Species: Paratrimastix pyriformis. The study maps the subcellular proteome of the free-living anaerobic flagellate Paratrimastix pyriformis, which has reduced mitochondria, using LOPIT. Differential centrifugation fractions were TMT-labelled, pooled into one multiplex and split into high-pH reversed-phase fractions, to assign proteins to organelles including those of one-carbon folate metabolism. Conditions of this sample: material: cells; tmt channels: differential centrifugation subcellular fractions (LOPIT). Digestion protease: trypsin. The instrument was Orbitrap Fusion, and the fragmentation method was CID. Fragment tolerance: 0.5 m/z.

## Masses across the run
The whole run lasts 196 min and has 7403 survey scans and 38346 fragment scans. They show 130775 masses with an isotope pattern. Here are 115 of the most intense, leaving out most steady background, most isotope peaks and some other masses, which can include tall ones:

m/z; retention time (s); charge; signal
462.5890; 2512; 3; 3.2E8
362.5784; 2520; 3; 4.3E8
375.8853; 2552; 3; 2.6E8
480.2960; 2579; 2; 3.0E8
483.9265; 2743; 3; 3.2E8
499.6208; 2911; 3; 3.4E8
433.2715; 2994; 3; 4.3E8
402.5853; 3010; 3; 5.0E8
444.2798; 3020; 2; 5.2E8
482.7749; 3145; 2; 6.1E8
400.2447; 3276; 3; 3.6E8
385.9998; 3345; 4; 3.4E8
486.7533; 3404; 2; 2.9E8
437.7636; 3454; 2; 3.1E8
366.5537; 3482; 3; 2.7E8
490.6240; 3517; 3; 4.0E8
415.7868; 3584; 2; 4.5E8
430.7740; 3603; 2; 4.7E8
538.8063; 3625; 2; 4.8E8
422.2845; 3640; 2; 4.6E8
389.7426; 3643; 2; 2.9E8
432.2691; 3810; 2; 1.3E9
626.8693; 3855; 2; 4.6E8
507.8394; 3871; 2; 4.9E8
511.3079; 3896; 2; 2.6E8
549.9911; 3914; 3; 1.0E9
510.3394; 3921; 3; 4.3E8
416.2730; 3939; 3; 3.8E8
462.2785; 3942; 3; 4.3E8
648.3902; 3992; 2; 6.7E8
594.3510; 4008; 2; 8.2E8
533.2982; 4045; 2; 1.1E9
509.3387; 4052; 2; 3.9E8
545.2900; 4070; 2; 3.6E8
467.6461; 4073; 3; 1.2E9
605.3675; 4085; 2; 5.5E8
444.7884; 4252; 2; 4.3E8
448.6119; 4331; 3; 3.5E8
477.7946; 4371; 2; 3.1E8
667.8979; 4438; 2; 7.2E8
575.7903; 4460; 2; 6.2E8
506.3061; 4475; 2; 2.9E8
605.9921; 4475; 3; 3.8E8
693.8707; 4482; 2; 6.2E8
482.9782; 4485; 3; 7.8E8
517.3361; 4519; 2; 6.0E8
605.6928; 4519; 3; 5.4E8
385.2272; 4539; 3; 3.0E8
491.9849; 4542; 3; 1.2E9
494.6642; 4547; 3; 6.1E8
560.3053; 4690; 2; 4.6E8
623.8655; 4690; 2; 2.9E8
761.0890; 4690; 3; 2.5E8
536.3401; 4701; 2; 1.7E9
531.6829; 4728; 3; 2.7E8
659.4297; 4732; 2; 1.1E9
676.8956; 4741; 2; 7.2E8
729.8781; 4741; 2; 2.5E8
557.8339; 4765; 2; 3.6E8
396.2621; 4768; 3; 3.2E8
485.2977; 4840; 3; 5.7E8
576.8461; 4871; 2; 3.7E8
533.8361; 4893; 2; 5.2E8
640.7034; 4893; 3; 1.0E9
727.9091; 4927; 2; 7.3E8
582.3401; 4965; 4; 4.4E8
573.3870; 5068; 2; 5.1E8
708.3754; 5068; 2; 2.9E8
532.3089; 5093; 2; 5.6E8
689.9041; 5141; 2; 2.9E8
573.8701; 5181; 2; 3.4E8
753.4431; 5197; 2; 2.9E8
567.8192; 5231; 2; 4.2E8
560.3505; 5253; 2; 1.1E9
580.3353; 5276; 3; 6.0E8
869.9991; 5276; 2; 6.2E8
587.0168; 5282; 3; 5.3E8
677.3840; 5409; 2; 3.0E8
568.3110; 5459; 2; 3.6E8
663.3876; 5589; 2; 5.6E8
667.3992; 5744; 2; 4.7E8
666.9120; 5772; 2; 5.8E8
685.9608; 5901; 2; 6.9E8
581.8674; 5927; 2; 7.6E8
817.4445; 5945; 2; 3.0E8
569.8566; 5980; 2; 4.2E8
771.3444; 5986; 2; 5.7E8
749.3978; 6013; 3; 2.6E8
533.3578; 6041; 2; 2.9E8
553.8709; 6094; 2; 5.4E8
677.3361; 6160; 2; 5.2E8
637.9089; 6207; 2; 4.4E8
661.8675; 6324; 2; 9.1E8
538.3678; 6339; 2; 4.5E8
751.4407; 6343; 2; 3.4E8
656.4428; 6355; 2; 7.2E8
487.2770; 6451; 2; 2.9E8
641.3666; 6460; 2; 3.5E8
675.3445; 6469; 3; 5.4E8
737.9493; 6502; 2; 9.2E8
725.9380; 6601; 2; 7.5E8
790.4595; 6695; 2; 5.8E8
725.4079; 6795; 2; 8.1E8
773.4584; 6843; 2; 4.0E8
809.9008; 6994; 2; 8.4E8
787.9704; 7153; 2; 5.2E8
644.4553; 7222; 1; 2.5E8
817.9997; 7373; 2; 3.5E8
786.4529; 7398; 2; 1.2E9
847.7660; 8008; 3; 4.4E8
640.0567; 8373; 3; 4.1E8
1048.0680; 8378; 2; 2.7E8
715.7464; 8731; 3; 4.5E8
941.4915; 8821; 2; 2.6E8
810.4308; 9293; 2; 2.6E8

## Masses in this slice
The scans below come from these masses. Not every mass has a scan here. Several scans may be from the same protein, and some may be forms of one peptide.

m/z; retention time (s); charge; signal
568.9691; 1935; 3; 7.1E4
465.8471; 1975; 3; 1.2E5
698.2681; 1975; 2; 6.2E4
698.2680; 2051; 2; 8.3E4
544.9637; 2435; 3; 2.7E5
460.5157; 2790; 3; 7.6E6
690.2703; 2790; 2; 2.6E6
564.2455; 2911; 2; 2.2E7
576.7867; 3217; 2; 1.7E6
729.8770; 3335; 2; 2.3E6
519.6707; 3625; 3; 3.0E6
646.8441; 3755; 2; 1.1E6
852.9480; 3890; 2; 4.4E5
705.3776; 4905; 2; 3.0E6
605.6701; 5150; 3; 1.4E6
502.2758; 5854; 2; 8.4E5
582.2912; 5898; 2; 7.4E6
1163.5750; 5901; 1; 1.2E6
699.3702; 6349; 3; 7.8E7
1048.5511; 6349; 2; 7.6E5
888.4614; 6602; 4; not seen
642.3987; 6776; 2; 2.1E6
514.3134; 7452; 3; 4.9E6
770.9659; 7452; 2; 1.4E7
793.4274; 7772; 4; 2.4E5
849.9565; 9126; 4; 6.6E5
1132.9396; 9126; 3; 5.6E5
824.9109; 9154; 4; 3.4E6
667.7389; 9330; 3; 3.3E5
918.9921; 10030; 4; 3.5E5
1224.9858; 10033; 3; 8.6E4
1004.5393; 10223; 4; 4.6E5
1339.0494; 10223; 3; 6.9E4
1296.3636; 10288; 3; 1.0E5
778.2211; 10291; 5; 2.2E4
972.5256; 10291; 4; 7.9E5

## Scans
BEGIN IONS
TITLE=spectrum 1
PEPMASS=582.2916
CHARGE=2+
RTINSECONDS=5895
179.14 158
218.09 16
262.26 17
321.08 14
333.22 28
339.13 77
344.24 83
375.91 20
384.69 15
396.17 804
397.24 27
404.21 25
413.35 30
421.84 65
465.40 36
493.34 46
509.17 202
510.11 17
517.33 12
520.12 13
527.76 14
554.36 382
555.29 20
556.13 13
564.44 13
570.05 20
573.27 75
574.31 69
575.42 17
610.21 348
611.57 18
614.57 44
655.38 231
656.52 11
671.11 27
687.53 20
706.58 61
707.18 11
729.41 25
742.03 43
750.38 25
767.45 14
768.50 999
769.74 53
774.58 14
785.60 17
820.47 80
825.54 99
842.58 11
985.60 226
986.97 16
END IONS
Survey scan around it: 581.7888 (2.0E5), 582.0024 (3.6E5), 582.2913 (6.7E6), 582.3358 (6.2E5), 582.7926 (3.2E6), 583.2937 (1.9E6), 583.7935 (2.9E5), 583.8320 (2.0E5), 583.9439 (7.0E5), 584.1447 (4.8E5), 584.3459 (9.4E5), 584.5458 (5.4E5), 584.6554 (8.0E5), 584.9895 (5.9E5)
Putative IDs:
- (tmt)-NPITIGC(cam)C(cam) (0.99)
From: NAD(P) transhydrogenase, mitochondrial (PAPYR_8461, B0F474)
Ions assigned: 179.14 (y1), 339.13 (y2), 396.17 (y3), 509.17 (y4), 610.21 (y5), 820.47 (y7), 344.24 (b1), 554.36 (b3), 655.38 (b4), 768.50 (b5), 825.54 (b6), 985.60 (b7), 750.38 (b5-H2O), 413.35 (a2), 573.27 (p-H2O²⁺), 397.24 (y3 isotope), 510.11 (y4 isotope), 555.29 (b3 isotope), 656.52 (b4 isotope)

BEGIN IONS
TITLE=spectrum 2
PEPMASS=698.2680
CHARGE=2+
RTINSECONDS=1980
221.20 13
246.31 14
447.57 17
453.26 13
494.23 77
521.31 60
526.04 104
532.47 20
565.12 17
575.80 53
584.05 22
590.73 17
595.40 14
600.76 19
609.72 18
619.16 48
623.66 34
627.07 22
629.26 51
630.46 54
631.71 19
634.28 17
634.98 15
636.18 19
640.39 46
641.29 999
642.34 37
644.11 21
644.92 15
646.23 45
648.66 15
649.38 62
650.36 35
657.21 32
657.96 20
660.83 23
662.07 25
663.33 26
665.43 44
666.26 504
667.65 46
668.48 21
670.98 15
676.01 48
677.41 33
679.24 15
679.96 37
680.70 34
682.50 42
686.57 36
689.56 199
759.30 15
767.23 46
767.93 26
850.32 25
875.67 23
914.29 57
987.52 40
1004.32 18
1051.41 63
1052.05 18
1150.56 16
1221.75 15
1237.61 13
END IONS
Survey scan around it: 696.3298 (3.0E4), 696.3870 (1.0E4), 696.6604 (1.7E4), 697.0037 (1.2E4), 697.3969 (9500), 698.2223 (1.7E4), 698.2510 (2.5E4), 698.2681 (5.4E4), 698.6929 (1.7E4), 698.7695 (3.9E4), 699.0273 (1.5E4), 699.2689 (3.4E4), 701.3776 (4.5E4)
Putative IDs:
- NMVHM(ox)MDEC(cam)GR (0.98)
From: NAD(P) transhydrogenase, mitochondrial (PAPYR_8461, B0F474)
Ions assigned: 521.31 (y4), 767.23 (y6), 914.29 (y7), 1051.41 (y8), 526.04 (y8²⁺), 575.80 (y9²⁺), 641.29 (y10²⁺), 629.26 (b5), 619.16 (y5-NH3), 689.56 (p-H2O²⁺)

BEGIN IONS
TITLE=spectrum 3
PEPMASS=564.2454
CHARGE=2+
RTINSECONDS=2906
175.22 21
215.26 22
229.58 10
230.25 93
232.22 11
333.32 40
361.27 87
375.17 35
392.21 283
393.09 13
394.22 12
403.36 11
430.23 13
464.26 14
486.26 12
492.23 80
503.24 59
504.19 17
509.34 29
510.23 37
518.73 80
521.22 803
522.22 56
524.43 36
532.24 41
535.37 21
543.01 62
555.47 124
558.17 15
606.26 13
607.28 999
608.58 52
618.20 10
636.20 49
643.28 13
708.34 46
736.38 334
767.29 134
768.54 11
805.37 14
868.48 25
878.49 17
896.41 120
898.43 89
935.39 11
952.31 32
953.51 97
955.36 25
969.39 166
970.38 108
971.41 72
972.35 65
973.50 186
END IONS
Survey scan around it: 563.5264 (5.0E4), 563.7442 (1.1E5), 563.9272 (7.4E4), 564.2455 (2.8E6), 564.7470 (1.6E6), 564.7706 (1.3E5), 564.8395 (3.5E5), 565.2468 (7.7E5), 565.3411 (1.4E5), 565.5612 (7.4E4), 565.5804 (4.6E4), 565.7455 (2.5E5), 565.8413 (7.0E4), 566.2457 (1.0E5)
Relative to scan 2, the neutral mass is about 268.05 Da lighter. Recurring here: scan 2's y4 and y6. Shifted by that mass: that scan's b5 to 361.27 (b1 here).
Putative IDs:
- (tmt)-MMDEC(cam)GR (0.99)
From: NAD(P) transhydrogenase, mitochondrial (PAPYR_8461, B0F474)
Ions assigned: 175.22 (y1), 392.21 (y3), 521.22 (y4), 636.20 (y5), 767.29 (y6), 361.27 (b1), 492.23 (b2), 607.28 (b3), 736.38 (b4), 896.41 (b5), 953.51 (b6), 215.26 (y2-NH3), 503.24 (y4-H2O), 935.39 (b6-H2O), 333.32 (a1), 708.34 (a4), 555.47 (p-H2O²⁺), 393.09 (y3 isotope), 522.22 (y4 isotope)

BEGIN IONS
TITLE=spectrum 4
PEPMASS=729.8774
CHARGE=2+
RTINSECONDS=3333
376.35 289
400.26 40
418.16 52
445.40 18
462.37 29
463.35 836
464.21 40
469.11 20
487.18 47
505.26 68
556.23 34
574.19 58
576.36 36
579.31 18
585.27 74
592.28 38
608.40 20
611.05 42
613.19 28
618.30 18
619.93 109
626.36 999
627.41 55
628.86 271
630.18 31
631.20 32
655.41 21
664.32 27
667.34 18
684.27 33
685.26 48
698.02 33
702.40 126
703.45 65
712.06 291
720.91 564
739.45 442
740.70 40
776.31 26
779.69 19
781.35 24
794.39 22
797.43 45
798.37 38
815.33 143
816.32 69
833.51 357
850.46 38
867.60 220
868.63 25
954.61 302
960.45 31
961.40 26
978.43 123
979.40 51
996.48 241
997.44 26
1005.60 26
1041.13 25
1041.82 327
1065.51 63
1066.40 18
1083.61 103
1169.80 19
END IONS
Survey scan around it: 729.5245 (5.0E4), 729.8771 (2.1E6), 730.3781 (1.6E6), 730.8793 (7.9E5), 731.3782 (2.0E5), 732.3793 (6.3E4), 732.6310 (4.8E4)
Putative IDs:
- MASQSSQLYSK(tmt) (0.99)
From: NAD(P) transhydrogenase, mitochondrial (PAPYR_8461, B0F474)
Ions assigned: 376.35 (y1), 463.35 (y2), 626.36 (y3), 739.45 (y4), 867.60 (y5), 954.61 (y6), 1041.82 (y7), 628.86 (y9²⁺), 418.16 (b4), 505.26 (b5), 592.28 (b6), 833.51 (b8), 996.48 (b9), 1083.61 (b10), 608.40 (y3-H2O), 850.46 (y5-NH3), 619.93 (y9-H2O²⁺), 400.26 (b4-H2O), 487.18 (b5-H2O), 574.19 (b6-H2O), 702.40 (b7-H2O), 815.33 (b8-H2O), 978.43 (b9-H2O), 1065.51 (b10-H2O), 720.91 (p-H2O²⁺), 464.21 (y2 isotope), 627.41 (y3 isotope), 868.63 (y5 isotope), 997.44 (b9 isotope), 1066.40 (b10-H2O isotope)

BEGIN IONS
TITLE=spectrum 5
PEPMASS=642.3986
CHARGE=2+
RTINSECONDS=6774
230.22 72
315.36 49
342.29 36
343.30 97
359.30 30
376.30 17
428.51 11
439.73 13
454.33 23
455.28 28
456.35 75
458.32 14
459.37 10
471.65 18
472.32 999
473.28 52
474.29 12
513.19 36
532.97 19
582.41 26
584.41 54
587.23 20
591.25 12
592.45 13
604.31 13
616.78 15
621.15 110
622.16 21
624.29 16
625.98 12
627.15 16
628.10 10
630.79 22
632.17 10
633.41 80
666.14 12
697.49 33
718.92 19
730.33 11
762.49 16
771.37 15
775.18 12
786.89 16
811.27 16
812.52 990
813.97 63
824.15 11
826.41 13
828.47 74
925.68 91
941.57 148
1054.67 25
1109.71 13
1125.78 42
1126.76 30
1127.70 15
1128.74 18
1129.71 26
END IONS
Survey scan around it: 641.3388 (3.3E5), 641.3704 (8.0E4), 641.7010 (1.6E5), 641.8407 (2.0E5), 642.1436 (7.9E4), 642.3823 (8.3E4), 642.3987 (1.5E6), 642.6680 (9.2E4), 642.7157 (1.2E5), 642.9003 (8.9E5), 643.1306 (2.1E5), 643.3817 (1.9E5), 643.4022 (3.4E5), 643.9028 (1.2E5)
Putative IDs:
- (tmt)-IIGAIDLPSR (0.99)
From: NAD(P) transhydrogenase, mitochondrial (PAPYR_8461, B0F474)
Ions assigned: 359.30 (y3), 472.32 (y4), 587.23 (y5), 828.47 (y8), 941.57 (y9), 343.30 (b1), 456.35 (b2), 584.41 (b4), 697.49 (b5), 812.52 (b6), 925.68 (b7), 454.33 (y4-H2O), 455.28 (y4-NH3), 315.36 (a1), 633.41 (p-H2O²⁺), 473.28 (y4 isotope)

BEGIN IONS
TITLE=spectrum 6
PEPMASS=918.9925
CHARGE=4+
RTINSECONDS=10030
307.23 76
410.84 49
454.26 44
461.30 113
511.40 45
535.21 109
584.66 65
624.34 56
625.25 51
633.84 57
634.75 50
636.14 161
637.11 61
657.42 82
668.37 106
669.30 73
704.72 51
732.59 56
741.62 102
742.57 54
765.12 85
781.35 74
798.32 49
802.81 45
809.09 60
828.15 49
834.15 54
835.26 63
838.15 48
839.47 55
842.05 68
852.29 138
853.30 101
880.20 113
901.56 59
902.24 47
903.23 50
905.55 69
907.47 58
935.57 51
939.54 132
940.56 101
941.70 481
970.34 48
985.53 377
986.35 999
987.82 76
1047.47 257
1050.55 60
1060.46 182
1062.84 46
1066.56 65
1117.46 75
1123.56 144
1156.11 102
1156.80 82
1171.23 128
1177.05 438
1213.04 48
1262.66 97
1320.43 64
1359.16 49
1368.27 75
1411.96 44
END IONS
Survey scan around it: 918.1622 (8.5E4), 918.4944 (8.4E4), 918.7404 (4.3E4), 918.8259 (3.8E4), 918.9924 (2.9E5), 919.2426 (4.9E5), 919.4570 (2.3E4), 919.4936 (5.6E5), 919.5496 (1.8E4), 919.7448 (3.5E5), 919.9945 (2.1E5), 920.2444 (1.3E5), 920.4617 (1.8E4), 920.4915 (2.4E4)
Putative IDs:
- (tmt)-APILITTPMVQSMK(tmt)PGSVIVDLASETGGNC(cam)Q (0.90)
From: NAD(P) transhydrogenase, mitochondrial (PAPYR_8461, B0F474)
Ions assigned: 307.23 (y2), 535.21 (y5), 636.14 (y6), 765.12 (y7), 852.29 (y8), 511.40 (b3), 624.34 (b4), 939.54 (b7), 741.62 (b12²⁺), 985.53 (b14²⁺), 1062.84 (b16²⁺), 1156.11 (b18²⁺), 835.26 (y8-NH3), 637.11 (y6 isotope), 940.56 (b7 isotope)

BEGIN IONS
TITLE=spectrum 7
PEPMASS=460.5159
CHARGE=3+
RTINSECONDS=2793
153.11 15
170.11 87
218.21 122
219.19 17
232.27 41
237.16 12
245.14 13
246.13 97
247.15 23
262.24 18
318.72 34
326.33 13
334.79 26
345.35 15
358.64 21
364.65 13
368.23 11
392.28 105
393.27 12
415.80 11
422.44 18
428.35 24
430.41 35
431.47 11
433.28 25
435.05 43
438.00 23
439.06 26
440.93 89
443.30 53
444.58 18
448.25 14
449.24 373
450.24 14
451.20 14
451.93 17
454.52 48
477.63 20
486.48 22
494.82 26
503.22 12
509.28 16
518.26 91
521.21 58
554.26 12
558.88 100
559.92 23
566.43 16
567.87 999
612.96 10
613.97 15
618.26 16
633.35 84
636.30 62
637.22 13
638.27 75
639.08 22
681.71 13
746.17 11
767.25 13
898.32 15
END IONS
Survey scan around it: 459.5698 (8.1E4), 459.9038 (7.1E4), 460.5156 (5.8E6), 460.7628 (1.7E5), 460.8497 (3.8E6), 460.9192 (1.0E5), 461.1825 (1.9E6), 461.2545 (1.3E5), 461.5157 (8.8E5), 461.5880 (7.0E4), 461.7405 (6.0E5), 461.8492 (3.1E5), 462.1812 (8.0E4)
Compared with scan 2, this peptide measures about 16.00 Da lighter. Recurring here: scan 2's y4. Shifted by that mass, divided by the ion's charge: scan 2's y8²⁺ to 518.26, y9²⁺ to 567.87, y10²⁺ to 633.35.
Putative IDs:
- NMVHMMDEC(cam)GR (0.99)
From: NAD(P) transhydrogenase, mitochondrial (PAPYR_8461, B0F474)
Ions assigned: 232.27 (y2), 392.28 (y3), 521.21 (y4), 636.30 (y5), 318.72 (y5²⁺), 449.24 (y7²⁺), 518.26 (y8²⁺), 567.87 (y9²⁺), 633.35 (y10²⁺), 246.13 (b2), 430.41 (b7²⁺), 494.82 (b8²⁺), 440.93 (y7-H2O²⁺), 558.88 (y9-H2O²⁺), 218.21 (a2), 393.27 (y3 isotope), 637.22 (y5 isotope)

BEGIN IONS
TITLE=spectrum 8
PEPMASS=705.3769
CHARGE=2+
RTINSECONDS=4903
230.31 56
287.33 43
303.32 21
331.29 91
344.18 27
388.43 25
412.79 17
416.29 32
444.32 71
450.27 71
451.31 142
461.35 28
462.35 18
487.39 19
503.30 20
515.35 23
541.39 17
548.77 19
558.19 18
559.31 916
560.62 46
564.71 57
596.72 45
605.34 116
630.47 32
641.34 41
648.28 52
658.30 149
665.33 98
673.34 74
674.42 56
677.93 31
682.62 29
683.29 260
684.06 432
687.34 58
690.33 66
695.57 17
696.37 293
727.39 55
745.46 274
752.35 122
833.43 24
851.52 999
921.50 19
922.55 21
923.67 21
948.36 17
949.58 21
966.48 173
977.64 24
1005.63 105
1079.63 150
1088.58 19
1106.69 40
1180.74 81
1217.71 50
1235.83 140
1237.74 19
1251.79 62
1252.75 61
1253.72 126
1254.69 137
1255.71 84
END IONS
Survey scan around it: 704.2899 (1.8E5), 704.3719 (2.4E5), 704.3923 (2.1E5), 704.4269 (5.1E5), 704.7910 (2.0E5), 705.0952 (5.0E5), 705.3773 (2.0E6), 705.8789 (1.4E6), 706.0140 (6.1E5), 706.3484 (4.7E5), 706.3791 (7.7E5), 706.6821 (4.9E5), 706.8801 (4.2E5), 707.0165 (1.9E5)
Putative IDs:
- (tmt)-TIDVSPYTER (0.99)
From: B30.2/SPRY domain-containing protein (PAPYR_5405, A0ABQ8UJ90)
Ions assigned: 665.33 (y5), 752.35 (y6), 851.52 (y7), 966.48 (y8), 1079.63 (y9), 331.29 (b1), 444.32 (b2), 559.31 (b3), 658.30 (b4), 745.46 (b5), 1005.63 (b7), 1106.69 (b8), 1235.83 (b9), 648.28 (y5-NH3), 833.43 (y7-H2O), 541.39 (b3-H2O), 727.39 (b5-H2O), 1088.58 (b8-H2O), 1217.71 (b9-H2O), 303.32 (a1), 416.29 (a2), 630.47 (a4), 977.64 (a7), 696.37 (p-H2O²⁺)

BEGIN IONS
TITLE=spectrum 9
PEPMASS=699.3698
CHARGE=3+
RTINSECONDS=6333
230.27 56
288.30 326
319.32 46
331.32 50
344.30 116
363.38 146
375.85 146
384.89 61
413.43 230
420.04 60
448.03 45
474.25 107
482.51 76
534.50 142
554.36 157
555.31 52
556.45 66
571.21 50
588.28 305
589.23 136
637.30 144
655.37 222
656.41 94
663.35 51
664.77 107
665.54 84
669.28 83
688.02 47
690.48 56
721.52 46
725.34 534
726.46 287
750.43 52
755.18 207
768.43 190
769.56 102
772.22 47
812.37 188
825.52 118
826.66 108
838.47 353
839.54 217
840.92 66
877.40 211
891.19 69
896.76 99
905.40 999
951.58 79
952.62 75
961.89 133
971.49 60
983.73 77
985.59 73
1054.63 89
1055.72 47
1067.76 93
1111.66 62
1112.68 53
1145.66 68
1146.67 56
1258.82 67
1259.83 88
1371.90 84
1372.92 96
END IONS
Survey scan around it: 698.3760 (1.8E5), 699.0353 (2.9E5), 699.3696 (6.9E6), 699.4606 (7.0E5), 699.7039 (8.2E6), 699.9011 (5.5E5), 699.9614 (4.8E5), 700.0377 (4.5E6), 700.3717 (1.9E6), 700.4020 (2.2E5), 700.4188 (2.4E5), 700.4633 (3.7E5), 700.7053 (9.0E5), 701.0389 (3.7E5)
Relative to scan 1, the neutral mass is about 932.52 Da heavier. Shared peaks include that scan's b1, b3, b4, b5, b6 and b7. Shifted by that mass: that scan's y1 to 1111.66 (y9 here).
Putative IDs:
- (tmt)-NPITIGC(cam)C(cam)IIHNGELR (0.99)
From: NAD(P) transhydrogenase, mitochondrial (PAPYR_8461, B0F474)
Ions assigned: 288.30 (y2), 474.25 (y4), 588.28 (y5), 725.34 (y6), 363.38 (y6²⁺), 838.47 (y7), 951.58 (y8), 1111.66 (y9), 556.45 (y9²⁺), 664.77 (y11²⁺), 721.52 (y12²⁺), 877.40 (y15²⁺), 344.30 (b1), 554.36 (b3), 655.37 (b4), 768.43 (b5), 825.52 (b6), 985.59 (b7), 1145.66 (b8), 755.18 (b11²⁺), 812.37 (b12²⁺), 840.92 (b13²⁺), 905.40 (b14²⁺), 961.89 (b15²⁺), 571.21 (y5-NH3), 637.30 (b4-H2O), 750.43 (b5-H2O), 555.31 (b3 isotope), 589.23 (y5 isotope), 656.41 (b4 isotope), 726.46 (y6 isotope), 769.56 (b5 isotope), 839.54 (y7 isotope), 1112.68 (y9 isotope), 1146.67 (b8 isotope)

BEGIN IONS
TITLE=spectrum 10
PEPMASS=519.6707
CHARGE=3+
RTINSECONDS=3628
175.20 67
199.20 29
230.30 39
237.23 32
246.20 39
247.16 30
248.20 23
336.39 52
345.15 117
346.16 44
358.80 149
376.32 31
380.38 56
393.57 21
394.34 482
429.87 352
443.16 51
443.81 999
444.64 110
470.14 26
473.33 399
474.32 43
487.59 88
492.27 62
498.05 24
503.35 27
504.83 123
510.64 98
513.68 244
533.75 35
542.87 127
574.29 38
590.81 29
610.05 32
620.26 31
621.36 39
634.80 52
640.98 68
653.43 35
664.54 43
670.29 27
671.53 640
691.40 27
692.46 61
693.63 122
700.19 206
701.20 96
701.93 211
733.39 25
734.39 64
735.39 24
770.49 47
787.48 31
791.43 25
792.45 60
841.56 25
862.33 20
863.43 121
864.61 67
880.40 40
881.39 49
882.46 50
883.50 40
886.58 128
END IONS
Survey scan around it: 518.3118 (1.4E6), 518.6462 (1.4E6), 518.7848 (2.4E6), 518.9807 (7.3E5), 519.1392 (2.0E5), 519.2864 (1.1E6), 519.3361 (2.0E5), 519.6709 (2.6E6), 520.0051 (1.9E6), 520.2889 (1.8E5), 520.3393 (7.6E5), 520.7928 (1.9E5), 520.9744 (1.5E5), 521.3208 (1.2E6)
Putative IDs:
- (tmt)-K(tmt)EAVPTPK(tmt) (0.99)
From: S1 motif domain-containing protein (PAPYR_8784, A0ABQ8UCD2)
Ions assigned: 376.32 (y1), 473.33 (y2), 574.29 (y3), 671.53 (y4), 336.39 (y4²⁺), 841.56 (y6), 358.80 (b2²⁺), 787.48 (b3), 394.34 (b3²⁺), 886.58 (b4), 443.81 (b4²⁺), 542.87 (b6²⁺), 513.68 (p-H2O³⁺), 474.32 (y2 isotope)

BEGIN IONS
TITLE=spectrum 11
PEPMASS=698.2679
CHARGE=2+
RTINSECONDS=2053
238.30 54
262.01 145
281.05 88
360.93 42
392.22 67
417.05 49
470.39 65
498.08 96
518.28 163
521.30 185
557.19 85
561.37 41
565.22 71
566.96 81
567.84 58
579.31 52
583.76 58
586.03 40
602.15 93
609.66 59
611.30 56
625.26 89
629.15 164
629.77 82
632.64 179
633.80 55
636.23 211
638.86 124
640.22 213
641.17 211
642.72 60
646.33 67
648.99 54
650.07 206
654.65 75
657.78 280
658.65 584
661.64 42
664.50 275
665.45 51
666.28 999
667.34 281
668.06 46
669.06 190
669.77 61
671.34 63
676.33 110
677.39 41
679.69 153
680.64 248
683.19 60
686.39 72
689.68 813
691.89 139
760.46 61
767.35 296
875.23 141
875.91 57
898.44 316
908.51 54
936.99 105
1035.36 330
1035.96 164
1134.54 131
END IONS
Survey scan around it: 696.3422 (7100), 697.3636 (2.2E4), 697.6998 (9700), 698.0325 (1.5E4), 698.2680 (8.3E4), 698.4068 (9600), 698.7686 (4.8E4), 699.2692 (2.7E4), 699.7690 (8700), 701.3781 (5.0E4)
Same precursor as scan 2. A modification may sit on another residue here, which would move the fragments between the two sites. The peaks in common include that scan's b5, y4 and y6.
Putative IDs:
- NM(ox)VHMMDEC(cam)GR (0.99)
From: NAD(P) transhydrogenase, mitochondrial (PAPYR_8461, B0F474)
Ions assigned: 392.22 (y3), 521.30 (y4), 636.23 (y5), 767.35 (y6), 898.44 (y7), 1035.36 (y8), 518.28 (y8²⁺), 1134.54 (y9), 262.01 (b2), 498.08 (b4), 629.15 (b5), 760.46 (b6), 875.23 (b7), 470.39 (a4), 689.68 (p-H2O²⁺)

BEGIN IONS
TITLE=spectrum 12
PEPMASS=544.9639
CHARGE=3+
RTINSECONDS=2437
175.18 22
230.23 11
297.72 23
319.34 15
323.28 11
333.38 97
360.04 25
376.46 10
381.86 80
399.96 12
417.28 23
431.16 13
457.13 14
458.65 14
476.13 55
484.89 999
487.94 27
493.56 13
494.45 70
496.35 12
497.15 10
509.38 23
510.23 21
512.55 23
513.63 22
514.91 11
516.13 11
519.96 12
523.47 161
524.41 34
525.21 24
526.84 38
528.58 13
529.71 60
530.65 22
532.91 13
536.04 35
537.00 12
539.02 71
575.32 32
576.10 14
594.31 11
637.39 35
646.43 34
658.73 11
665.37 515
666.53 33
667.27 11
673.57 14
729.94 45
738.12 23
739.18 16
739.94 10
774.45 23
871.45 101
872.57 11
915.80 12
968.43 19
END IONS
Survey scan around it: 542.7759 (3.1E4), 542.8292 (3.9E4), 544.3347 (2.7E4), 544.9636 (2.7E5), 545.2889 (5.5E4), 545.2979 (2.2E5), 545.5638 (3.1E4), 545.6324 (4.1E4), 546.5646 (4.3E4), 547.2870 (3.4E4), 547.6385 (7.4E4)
Putative IDs:
- (tmt)-HGLGAPPGAASQGQR (0.99)
From: Uncharacterized protein (PAPYR_738, A0ABQ8UZC0)
Ions assigned: 175.18 (y1), 360.04 (y3), 575.32 (y5), 646.43 (y6), 774.45 (y8), 871.45 (y9), 484.89 (y10²⁺), 297.72 (b4²⁺), 665.37 (b5), 333.38 (b5²⁺), 381.86 (b6²⁺), 494.45 (b9²⁺), 529.71 (b10²⁺), 729.94 (b14²⁺), 509.38 (a3), 666.53 (b5 isotope), 872.57 (y9 isotope)

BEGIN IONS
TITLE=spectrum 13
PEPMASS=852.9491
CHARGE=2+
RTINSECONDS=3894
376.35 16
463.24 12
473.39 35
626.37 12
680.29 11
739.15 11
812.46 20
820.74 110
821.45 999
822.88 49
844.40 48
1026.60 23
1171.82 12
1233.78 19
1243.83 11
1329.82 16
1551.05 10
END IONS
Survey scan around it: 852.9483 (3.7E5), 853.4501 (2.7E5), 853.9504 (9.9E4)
Putative IDs:
- (tmt)-M(ox)ASQ(deam)SSQLYSK(tmt) (0.45)
- (tmt)-M(ox)ASQSSQ(deam)LYSK(tmt) (0.35)
Too few site-determining ions to place the modification firmly.
From: NAD(P) transhydrogenase, mitochondrial (PAPYR_8461, B0F474), if the peptide is right
Ions assigned, taking the likeliest candidate: 376.35 (y1), 463.24 (y2), 626.37 (y3), 820.74 (b6-H2O), 821.45 (b6-NH3)

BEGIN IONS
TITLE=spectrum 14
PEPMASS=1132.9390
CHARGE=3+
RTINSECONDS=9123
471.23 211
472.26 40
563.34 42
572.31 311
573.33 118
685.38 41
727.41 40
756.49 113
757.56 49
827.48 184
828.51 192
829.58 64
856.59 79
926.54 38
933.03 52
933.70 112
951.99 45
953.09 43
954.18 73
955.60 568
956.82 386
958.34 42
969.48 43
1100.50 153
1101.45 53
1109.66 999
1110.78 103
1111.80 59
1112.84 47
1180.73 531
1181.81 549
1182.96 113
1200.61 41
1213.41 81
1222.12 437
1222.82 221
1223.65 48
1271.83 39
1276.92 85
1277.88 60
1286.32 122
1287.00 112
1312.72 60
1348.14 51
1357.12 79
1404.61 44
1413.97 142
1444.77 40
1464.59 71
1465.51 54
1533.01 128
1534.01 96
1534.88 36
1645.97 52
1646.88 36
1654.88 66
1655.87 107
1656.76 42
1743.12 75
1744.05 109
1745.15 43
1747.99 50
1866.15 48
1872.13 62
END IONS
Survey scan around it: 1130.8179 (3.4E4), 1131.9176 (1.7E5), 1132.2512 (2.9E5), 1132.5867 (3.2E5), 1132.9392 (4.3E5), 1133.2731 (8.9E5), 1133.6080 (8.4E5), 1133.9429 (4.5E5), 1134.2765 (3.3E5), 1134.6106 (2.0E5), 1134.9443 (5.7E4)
Putative IDs:
- (tmt)-SPVTLEVPQPPGTPIPDESWNVAALTPAQR (0.90)
From: Glutamate--cysteine ligase (PAPYR_11496, A0ABQ8U3N8)
Ions assigned: 471.23 (y4), 572.31 (y5), 685.38 (y6), 756.49 (y7), 827.48 (y8), 926.54 (y9), 1654.88 (y15), 933.03 (y17²⁺), 1222.12 (y23²⁺), 727.41 (b5), 856.59 (b6), 955.60 (b7), 1180.73 (b9), 1533.01 (b13), 1743.12 (b15), 1276.92 (b22-H2O²⁺), 1100.50 (y21-NH3²⁺ or y21-H2O²⁺), 472.26 (y4 isotope), 573.33 (y5 isotope), 757.56 (y7 isotope), 1534.01 (b13 isotope)

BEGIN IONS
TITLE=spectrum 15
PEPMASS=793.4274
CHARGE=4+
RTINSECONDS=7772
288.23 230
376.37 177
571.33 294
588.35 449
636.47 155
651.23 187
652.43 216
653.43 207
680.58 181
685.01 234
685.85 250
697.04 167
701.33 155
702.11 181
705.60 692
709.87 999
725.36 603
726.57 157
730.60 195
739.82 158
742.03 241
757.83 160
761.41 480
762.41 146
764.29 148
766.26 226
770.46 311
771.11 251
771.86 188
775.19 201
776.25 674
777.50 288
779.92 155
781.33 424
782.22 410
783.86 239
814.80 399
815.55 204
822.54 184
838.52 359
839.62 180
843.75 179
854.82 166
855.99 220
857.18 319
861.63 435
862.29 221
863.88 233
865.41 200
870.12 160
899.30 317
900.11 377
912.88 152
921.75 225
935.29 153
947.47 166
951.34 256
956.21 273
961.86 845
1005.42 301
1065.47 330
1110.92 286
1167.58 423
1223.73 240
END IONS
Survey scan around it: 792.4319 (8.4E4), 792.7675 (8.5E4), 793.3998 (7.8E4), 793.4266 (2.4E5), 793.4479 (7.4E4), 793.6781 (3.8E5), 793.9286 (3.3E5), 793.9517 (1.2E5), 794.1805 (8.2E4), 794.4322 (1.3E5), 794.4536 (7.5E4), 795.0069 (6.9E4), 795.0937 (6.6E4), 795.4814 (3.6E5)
Relative to scan 9, this peptide measures about 1074.59 Da heavier. Recurring here: scan 9's y2, y5, y6 and y7.
Putative IDs:
- (tmt)-FNVDIEK(tmt)NPITIGC(cam)C(cam)IIHNGELR (0.99)
From: NAD(P) transhydrogenase, mitochondrial (PAPYR_8461, B0F474)
Ions assigned: 288.23 (y2), 588.35 (y5), 725.36 (y6), 838.52 (y7), 636.47 (y10²⁺), 771.86 (y13²⁺), 947.47 (b6), 709.87 (b8²⁺), 865.41 (b11²⁺), 1110.92 (b15²⁺), 1167.58 (b16²⁺), 1223.73 (b17²⁺), 900.11 (b19³⁺), 961.86 (b21³⁺), 571.33 (y5-NH3), 839.62 (y7 isotope)

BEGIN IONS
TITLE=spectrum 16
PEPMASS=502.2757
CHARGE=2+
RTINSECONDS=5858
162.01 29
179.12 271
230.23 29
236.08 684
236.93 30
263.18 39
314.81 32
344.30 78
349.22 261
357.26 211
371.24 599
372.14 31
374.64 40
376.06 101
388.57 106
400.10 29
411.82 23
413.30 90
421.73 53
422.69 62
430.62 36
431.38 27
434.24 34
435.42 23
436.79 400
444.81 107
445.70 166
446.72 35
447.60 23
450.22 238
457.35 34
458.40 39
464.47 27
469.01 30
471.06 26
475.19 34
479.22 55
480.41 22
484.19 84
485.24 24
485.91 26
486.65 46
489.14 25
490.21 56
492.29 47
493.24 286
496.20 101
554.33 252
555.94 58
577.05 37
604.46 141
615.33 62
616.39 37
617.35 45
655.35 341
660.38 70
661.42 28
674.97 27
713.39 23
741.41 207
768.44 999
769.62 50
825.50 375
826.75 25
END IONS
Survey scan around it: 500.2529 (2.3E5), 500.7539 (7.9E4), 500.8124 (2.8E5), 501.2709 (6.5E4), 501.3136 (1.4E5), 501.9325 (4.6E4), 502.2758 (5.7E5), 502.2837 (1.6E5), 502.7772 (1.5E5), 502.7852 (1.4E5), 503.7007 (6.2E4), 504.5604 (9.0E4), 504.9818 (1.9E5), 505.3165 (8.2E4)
Compared with scan 1, this peptide measures about 160.03 Da lighter. Shared peaks include that scan's b1, b3, b4, b5, b6 and y1. Moved by the same mass: that scan's y3 to 236.08 (y2 here), y4 to 349.22 (y3 here), y5 to 450.22 (y4 here), y7 to 660.38 (y6 here).
Putative IDs:
- (tmt)-NPITIGC(cam) (0.95)
From: NAD(P) transhydrogenase, mitochondrial (PAPYR_8461, B0F474)
Ions assigned: 179.12 (y1), 236.08 (y2), 349.22 (y3), 450.22 (y4), 660.38 (y6), 344.30 (b1), 554.33 (b3), 655.35 (b4), 768.44 (b5), 825.50 (b6), 413.30 (a2), 493.24 (p-H2O²⁺), 661.42 (y6 isotope), 769.62 (b5 isotope)

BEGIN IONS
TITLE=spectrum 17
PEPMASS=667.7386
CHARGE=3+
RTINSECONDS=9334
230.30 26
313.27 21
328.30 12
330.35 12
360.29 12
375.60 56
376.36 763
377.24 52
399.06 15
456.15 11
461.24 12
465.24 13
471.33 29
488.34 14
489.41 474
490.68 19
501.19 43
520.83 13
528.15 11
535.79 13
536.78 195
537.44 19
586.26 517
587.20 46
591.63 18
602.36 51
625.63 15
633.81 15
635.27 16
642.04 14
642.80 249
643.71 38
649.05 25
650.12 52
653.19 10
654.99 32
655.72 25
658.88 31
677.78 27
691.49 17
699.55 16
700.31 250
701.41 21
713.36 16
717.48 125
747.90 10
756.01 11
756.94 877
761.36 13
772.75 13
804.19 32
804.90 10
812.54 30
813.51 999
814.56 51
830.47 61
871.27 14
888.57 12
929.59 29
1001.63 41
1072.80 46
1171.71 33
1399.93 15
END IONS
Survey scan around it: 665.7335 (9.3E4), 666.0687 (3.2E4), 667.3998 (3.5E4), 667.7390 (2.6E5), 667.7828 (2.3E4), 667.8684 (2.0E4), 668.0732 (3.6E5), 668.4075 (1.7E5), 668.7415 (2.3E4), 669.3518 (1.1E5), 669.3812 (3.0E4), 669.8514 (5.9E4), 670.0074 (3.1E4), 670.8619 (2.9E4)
Putative IDs:
- (tmt)-QISDTGGLAVLDLLK(tmt) (0.99)
From: Uncharacterized protein (PAPYR_5058, A0ABQ8UKQ4)
Ions assigned: 376.36 (y1), 489.41 (y2), 602.36 (y3), 717.48 (y4), 830.47 (y5), 929.59 (y6), 471.33 (b2), 1001.63 (b8), 1072.80 (b9), 536.78 (b9²⁺), 1171.71 (b10), 642.80 (b11²⁺), 700.31 (b12²⁺), 756.94 (b13²⁺), 812.54 (y5-H2O), 586.26 (y9²⁺ or b10²⁺), 813.51 (b14²⁺ or b6-H2O), 377.24 (y1 isotope)

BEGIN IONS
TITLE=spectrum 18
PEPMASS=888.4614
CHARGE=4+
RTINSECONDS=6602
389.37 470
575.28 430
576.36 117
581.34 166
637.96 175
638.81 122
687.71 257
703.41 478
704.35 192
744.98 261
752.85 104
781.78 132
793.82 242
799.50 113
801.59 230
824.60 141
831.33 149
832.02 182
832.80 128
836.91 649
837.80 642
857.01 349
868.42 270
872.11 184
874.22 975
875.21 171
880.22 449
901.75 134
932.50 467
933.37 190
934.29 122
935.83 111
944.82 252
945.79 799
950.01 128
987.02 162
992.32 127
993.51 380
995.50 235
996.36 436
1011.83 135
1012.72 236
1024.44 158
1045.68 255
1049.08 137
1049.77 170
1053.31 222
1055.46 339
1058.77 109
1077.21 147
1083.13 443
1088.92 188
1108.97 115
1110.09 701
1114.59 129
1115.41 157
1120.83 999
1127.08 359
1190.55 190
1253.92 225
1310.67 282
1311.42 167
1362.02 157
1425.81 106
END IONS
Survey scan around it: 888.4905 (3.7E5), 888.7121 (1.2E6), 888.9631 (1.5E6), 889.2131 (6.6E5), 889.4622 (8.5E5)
Putative IDs:
- (tmt)-SM(ox)K(tmt)PGSVIVDLASETGGNC(cam)QLTQQGETIR (0.98)
From: NAD(P) transhydrogenase, mitochondrial (PAPYR_8461, B0F474)
Ions assigned: 389.37 (y3), 575.28 (y5), 703.41 (y6), 831.33 (y7), 932.50 (y8), 1045.68 (y9), 752.85 (y13²⁺), 781.78 (y14²⁺), 832.02 (y15²⁺), 581.34 (b7²⁺), 637.96 (b8²⁺), 687.71 (b9²⁺), 744.98 (b10²⁺), 801.59 (b11²⁺), 836.91 (b12²⁺), 995.50 (b15²⁺), 1110.09 (b18²⁺), 1253.92 (b20²⁺), 1310.67 (b21²⁺), 576.36 (y5 isotope), 704.35 (y6 isotope), 933.37 (y8 isotope)

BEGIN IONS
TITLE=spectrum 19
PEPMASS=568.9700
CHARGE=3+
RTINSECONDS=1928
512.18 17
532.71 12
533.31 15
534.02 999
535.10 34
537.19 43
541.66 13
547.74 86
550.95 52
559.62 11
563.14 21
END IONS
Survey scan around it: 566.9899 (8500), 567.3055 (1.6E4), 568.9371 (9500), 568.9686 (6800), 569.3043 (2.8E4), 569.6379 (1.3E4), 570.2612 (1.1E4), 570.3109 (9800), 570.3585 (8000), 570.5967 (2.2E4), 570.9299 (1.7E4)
Putative IDs: no reliable match

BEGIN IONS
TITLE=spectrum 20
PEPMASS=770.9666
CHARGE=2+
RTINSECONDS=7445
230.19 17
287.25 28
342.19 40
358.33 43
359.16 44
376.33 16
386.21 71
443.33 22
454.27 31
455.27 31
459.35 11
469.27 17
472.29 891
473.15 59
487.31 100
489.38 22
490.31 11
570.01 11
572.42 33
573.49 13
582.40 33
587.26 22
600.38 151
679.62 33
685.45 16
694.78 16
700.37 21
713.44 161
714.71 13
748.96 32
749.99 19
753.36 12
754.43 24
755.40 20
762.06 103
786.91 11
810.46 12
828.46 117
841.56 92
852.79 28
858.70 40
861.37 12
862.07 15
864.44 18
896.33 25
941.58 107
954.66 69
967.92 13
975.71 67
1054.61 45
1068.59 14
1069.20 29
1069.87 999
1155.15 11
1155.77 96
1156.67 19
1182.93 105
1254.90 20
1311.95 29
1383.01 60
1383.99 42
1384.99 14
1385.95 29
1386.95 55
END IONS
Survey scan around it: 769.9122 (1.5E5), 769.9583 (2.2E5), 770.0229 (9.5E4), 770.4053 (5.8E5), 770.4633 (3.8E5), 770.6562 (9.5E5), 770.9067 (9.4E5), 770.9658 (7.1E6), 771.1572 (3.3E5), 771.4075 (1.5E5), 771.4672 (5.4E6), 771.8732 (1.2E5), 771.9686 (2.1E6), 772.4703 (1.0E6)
Relative to scan 5, this peptide measures about 257.14 Da heavier. Shared peaks include scan 5's y3, y4, y5, y8 and y9. Shifted by that mass: that scan's b1 to 600.38 (b4 here), b2 to 713.44 (b5 here), b4 to 841.56 (b7 here), b5 to 954.66 (b8 here), b6 to 1069.87 (b9 here).
Putative IDs:
- (tmt)-GVTIIGAIDLPSR (0.99)
From: NAD(P) transhydrogenase, mitochondrial (PAPYR_8461, B0F474)
Ions assigned: 359.16 (y3), 472.29 (y4), 587.26 (y5), 700.37 (y6), 828.46 (y8), 941.58 (y9), 1054.61 (y10), 1155.77 (y11), 287.25 (b1), 487.31 (b3), 600.38 (b4), 713.44 (b5), 841.56 (b7), 954.66 (b8), 1069.87 (b9), 1182.93 (b10), 342.19 (y3-NH3), 454.27 (y4-H2O), 455.27 (y4-NH3), 754.43 (y7-NH3), 582.40 (b4-H2O), 358.33 (a2), 459.35 (a3), 572.42 (a4), 762.06 (p-H2O²⁺), 473.15 (y4 isotope), 1156.67 (y11 isotope)

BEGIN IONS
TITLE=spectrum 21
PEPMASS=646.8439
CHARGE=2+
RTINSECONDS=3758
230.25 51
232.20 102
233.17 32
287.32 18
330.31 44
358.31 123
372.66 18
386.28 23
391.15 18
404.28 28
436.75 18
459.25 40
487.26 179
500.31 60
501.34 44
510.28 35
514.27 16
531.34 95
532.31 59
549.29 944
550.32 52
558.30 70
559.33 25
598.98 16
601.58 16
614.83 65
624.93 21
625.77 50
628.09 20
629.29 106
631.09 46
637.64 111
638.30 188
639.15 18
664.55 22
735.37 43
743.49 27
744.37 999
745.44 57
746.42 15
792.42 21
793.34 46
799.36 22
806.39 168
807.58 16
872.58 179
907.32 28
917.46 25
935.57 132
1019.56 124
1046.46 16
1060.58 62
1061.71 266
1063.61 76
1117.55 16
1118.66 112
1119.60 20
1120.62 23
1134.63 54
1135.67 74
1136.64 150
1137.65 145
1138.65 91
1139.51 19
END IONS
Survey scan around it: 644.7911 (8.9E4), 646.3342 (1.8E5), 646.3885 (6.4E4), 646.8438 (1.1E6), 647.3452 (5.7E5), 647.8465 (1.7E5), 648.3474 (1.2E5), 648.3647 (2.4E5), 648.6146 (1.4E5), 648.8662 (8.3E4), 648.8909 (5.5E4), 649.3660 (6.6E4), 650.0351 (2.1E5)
Putative IDs:
- (tmt)-QEAADQFVR (0.99)
From: Glutamate--cysteine ligase (PAPYR_11496, A0ABQ8U3N8)
Ions assigned: 549.29 (y4), 735.37 (y6), 806.39 (y7), 935.57 (y8), 358.31 (b1), 487.26 (b2), 558.30 (b3), 629.29 (b4), 744.37 (b5), 872.58 (b6), 1019.56 (b7), 1118.66 (b8), 404.28 (y3-NH3), 531.34 (y4-H2O), 917.46 (y8-H2O), 330.31 (a1), 459.25 (a2), 637.64 (p-H2O²⁺), 550.32 (y4 isotope), 559.33 (b3 isotope), 745.44 (b5 isotope), 807.58 (y7 isotope), 1119.60 (b8 isotope)

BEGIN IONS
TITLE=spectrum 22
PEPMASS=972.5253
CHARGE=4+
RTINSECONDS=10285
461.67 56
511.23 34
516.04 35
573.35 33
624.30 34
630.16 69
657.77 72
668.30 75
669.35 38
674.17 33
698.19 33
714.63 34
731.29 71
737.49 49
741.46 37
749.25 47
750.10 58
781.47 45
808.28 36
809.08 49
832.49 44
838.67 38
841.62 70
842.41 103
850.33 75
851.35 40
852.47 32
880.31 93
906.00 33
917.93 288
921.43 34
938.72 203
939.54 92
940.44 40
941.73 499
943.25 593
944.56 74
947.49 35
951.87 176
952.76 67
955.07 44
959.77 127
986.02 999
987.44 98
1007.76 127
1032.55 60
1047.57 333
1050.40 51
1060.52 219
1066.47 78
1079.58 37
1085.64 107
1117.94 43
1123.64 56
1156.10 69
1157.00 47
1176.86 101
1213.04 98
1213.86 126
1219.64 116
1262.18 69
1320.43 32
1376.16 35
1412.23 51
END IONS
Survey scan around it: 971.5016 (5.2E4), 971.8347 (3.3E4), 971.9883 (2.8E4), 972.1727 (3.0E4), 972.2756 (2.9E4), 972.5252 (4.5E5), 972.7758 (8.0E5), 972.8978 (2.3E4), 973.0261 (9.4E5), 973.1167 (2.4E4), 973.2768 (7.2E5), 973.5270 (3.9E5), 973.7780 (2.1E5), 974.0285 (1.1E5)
Relative to scan 6, this peptide measures about 214.13 Da heavier. Recurring here: that scan's b3, b4 and b14²⁺. Shifted by that mass: scan 6's y5 to 749.25 (y7 here), y6 to 850.33 (y8 here), y8 to 1066.47 (y10 here).
Putative IDs:
- (tmt)-APILITTPMVQSMK(tmt)PGSVIVDLASETGGNC(cam)QLT (0.90)
From: NAD(P) transhydrogenase, mitochondrial (PAPYR_8461, B0F474)
Ions assigned: 749.25 (y7), 850.33 (y8), 1066.47 (y10), 511.23 (b3), 624.30 (b4), 737.49 (b5), 838.67 (b6), 986.02 (b14²⁺), 731.29 (y7-H2O), 851.35 (y8 isotope)

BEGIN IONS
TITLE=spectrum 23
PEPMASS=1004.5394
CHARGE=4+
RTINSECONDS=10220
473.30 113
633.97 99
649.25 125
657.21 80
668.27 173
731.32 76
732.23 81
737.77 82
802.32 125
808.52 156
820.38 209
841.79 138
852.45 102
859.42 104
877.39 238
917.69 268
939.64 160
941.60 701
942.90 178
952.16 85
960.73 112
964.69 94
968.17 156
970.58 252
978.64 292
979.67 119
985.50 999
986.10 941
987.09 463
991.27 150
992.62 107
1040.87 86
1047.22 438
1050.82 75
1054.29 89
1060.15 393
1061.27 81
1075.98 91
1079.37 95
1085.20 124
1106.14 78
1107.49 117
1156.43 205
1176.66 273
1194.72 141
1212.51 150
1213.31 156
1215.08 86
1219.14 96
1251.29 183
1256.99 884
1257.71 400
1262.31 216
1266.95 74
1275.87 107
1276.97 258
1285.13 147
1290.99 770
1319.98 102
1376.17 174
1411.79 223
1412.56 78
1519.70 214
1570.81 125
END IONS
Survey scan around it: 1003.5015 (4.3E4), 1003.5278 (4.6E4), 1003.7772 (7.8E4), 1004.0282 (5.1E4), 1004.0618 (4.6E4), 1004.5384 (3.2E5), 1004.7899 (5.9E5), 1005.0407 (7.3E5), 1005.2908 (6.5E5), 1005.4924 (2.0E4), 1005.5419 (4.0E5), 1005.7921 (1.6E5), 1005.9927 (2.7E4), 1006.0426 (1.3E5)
Against scan 22, this peptide measures about 128.06 Da heavier. Shifted by that mass: that scan's y7 to 877.39 (y8 here), y8 to 978.64 (y9 here), y10 to 1194.72 (y11 here).
Putative IDs:
- (tmt)-APILITTPMVQSMK(tmt)PGSVIVDLASETGGNC(cam)QLTQ (0.90)
From: NAD(P) transhydrogenase, mitochondrial (PAPYR_8461, B0F474)
Ions assigned: 649.25 (y5), 820.38 (y7), 877.39 (y8), 978.64 (y9), 1107.49 (y10), 1194.72 (y11), 939.64 (b7), 1266.95 (b10), 985.50 (b14²⁺), 1106.14 (b17²⁺), 1212.51 (b19²⁺), 1376.17 (b22²⁺), 1411.79 (b23²⁺), 1519.70 (b25²⁺), 802.32 (y7-H2O), 859.42 (y8-H2O), 979.67 (y9 isotope)

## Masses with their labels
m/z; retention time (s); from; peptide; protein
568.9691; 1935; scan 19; unlabelled; -
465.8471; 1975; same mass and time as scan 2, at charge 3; NMVHM(ox)MDEC(cam)GR; NAD(P) transhydrogenase, mitochondrial (B0F474)
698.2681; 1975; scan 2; NMVHM(ox)MDEC(cam)GR; NAD(P) transhydrogenase, mitochondrial (B0F474)
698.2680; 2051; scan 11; NM(ox)VHMMDEC(cam)GR; NAD(P) transhydrogenase, mitochondrial (B0F474)
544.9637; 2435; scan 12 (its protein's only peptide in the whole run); (tmt)-HGLGAPPGAASQGQR; Uncharacterized protein (A0ABQ8UZC0) (rests on one peptide)
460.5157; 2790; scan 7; NMVHMMDEC(cam)GR; NAD(P) transhydrogenase, mitochondrial (B0F474)
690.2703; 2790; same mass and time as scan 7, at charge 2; NMVHMMDEC(cam)GR; NAD(P) transhydrogenase, mitochondrial (B0F474)
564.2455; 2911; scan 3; (tmt)-MMDEC(cam)GR; NAD(P) transhydrogenase, mitochondrial (B0F474)
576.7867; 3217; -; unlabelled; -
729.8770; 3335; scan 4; MASQSSQLYSK(tmt); NAD(P) transhydrogenase, mitochondrial (B0F474)
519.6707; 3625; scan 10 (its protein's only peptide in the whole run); (tmt)-K(tmt)EAVPTPK(tmt); S1 motif domain-containing protein (A0ABQ8UCD2) (rests on one peptide)
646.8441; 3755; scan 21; (tmt)-QEAADQFVR; Glutamate--cysteine ligase (A0ABQ8U3N8)
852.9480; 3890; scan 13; (tmt)-M(ox)ASQ(deam)SSQLYSK(tmt) (only a guess); NAD(P) transhydrogenase, mitochondrial (B0F474), if the peptide is right
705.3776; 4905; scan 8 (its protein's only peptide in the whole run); (tmt)-TIDVSPYTER; B30.2/SPRY domain-containing protein (A0ABQ8UJ90) (rests on one peptide)
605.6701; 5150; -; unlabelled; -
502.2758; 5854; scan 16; (tmt)-NPITIGC(cam); NAD(P) transhydrogenase, mitochondrial (B0F474)
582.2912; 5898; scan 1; (tmt)-NPITIGC(cam)C(cam); NAD(P) transhydrogenase, mitochondrial (B0F474)
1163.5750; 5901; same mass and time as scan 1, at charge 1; (tmt)-NPITIGC(cam)C(cam); NAD(P) transhydrogenase, mitochondrial (B0F474)
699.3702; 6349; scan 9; (tmt)-NPITIGC(cam)C(cam)IIHNGELR; NAD(P) transhydrogenase, mitochondrial (B0F474)
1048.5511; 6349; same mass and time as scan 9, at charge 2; (tmt)-NPITIGC(cam)C(cam)IIHNGELR; NAD(P) transhydrogenase, mitochondrial (B0F474)
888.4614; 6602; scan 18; (tmt)-SM(ox)K(tmt)PGSVIVDLASETGGNC(cam)QLTQQGETIR; NAD(P) transhydrogenase, mitochondrial (B0F474)
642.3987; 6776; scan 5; (tmt)-IIGAIDLPSR; NAD(P) transhydrogenase, mitochondrial (B0F474)
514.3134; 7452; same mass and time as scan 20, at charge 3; (tmt)-GVTIIGAIDLPSR; NAD(P) transhydrogenase, mitochondrial (B0F474)
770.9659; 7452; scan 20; (tmt)-GVTIIGAIDLPSR; NAD(P) transhydrogenase, mitochondrial (B0F474)
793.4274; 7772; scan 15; (tmt)-FNVDIEK(tmt)NPITIGC(cam)C(cam)IIHNGELR; NAD(P) transhydrogenase, mitochondrial (B0F474)
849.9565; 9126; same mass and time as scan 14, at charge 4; (tmt)-SPVTLEVPQPPGTPIPDESWNVAALTPAQR; Glutamate--cysteine ligase (A0ABQ8U3N8)
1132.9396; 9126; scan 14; (tmt)-SPVTLEVPQPPGTPIPDESWNVAALTPAQR; Glutamate--cysteine ligase (A0ABQ8U3N8)
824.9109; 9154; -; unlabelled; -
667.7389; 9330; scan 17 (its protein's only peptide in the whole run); (tmt)-QISDTGGLAVLDLLK(tmt); Uncharacterized protein (A0ABQ8UKQ4) (rests on one peptide)
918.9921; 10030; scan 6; (tmt)-APILITTPMVQSMK(tmt)PGSVIVDLASETGGNC(cam)Q; NAD(P) transhydrogenase, mitochondrial (B0F474)
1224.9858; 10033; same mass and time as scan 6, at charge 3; (tmt)-APILITTPMVQSMK(tmt)PGSVIVDLASETGGNC(cam)Q; NAD(P) transhydrogenase, mitochondrial (B0F474)
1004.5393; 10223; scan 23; (tmt)-APILITTPMVQSMK(tmt)PGSVIVDLASETGGNC(cam)QLTQ; NAD(P) transhydrogenase, mitochondrial (B0F474)
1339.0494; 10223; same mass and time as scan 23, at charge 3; (tmt)-APILITTPMVQSMK(tmt)PGSVIVDLASETGGNC(cam)QLTQ; NAD(P) transhydrogenase, mitochondrial (B0F474)
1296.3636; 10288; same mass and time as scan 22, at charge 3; (tmt)-APILITTPMVQSMK(tmt)PGSVIVDLASETGGNC(cam)QLT; NAD(P) transhydrogenase, mitochondrial (B0F474)
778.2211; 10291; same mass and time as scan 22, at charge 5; (tmt)-APILITTPMVQSMK(tmt)PGSVIVDLASETGGNC(cam)QLT; NAD(P) transhydrogenase, mitochondrial (B0F474)
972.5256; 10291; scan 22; (tmt)-APILITTPMVQSMK(tmt)PGSVIVDLASETGGNC(cam)QLT; NAD(P) transhydrogenase, mitochondrial (B0F474)

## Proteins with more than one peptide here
- Scans 1, 2, 3, 4, 5, 6, 7, 9, 11, 15, 16, 18, 20, 22 and 23: 13 peptides of NAD(P) transhydrogenase, mitochondrial (PAPYR_8461, B0F474). These scans cover residues 804-843, 847-881 and 885-907 of its 1151 residues. Scan 13 may belong here too.
- Scans 14 and 21: 2 peptides of Glutamate--cysteine ligase (PAPYR_11496, A0ABQ8U3N8). These scans cover residues 25-33 and 155-184 of its 614 residues.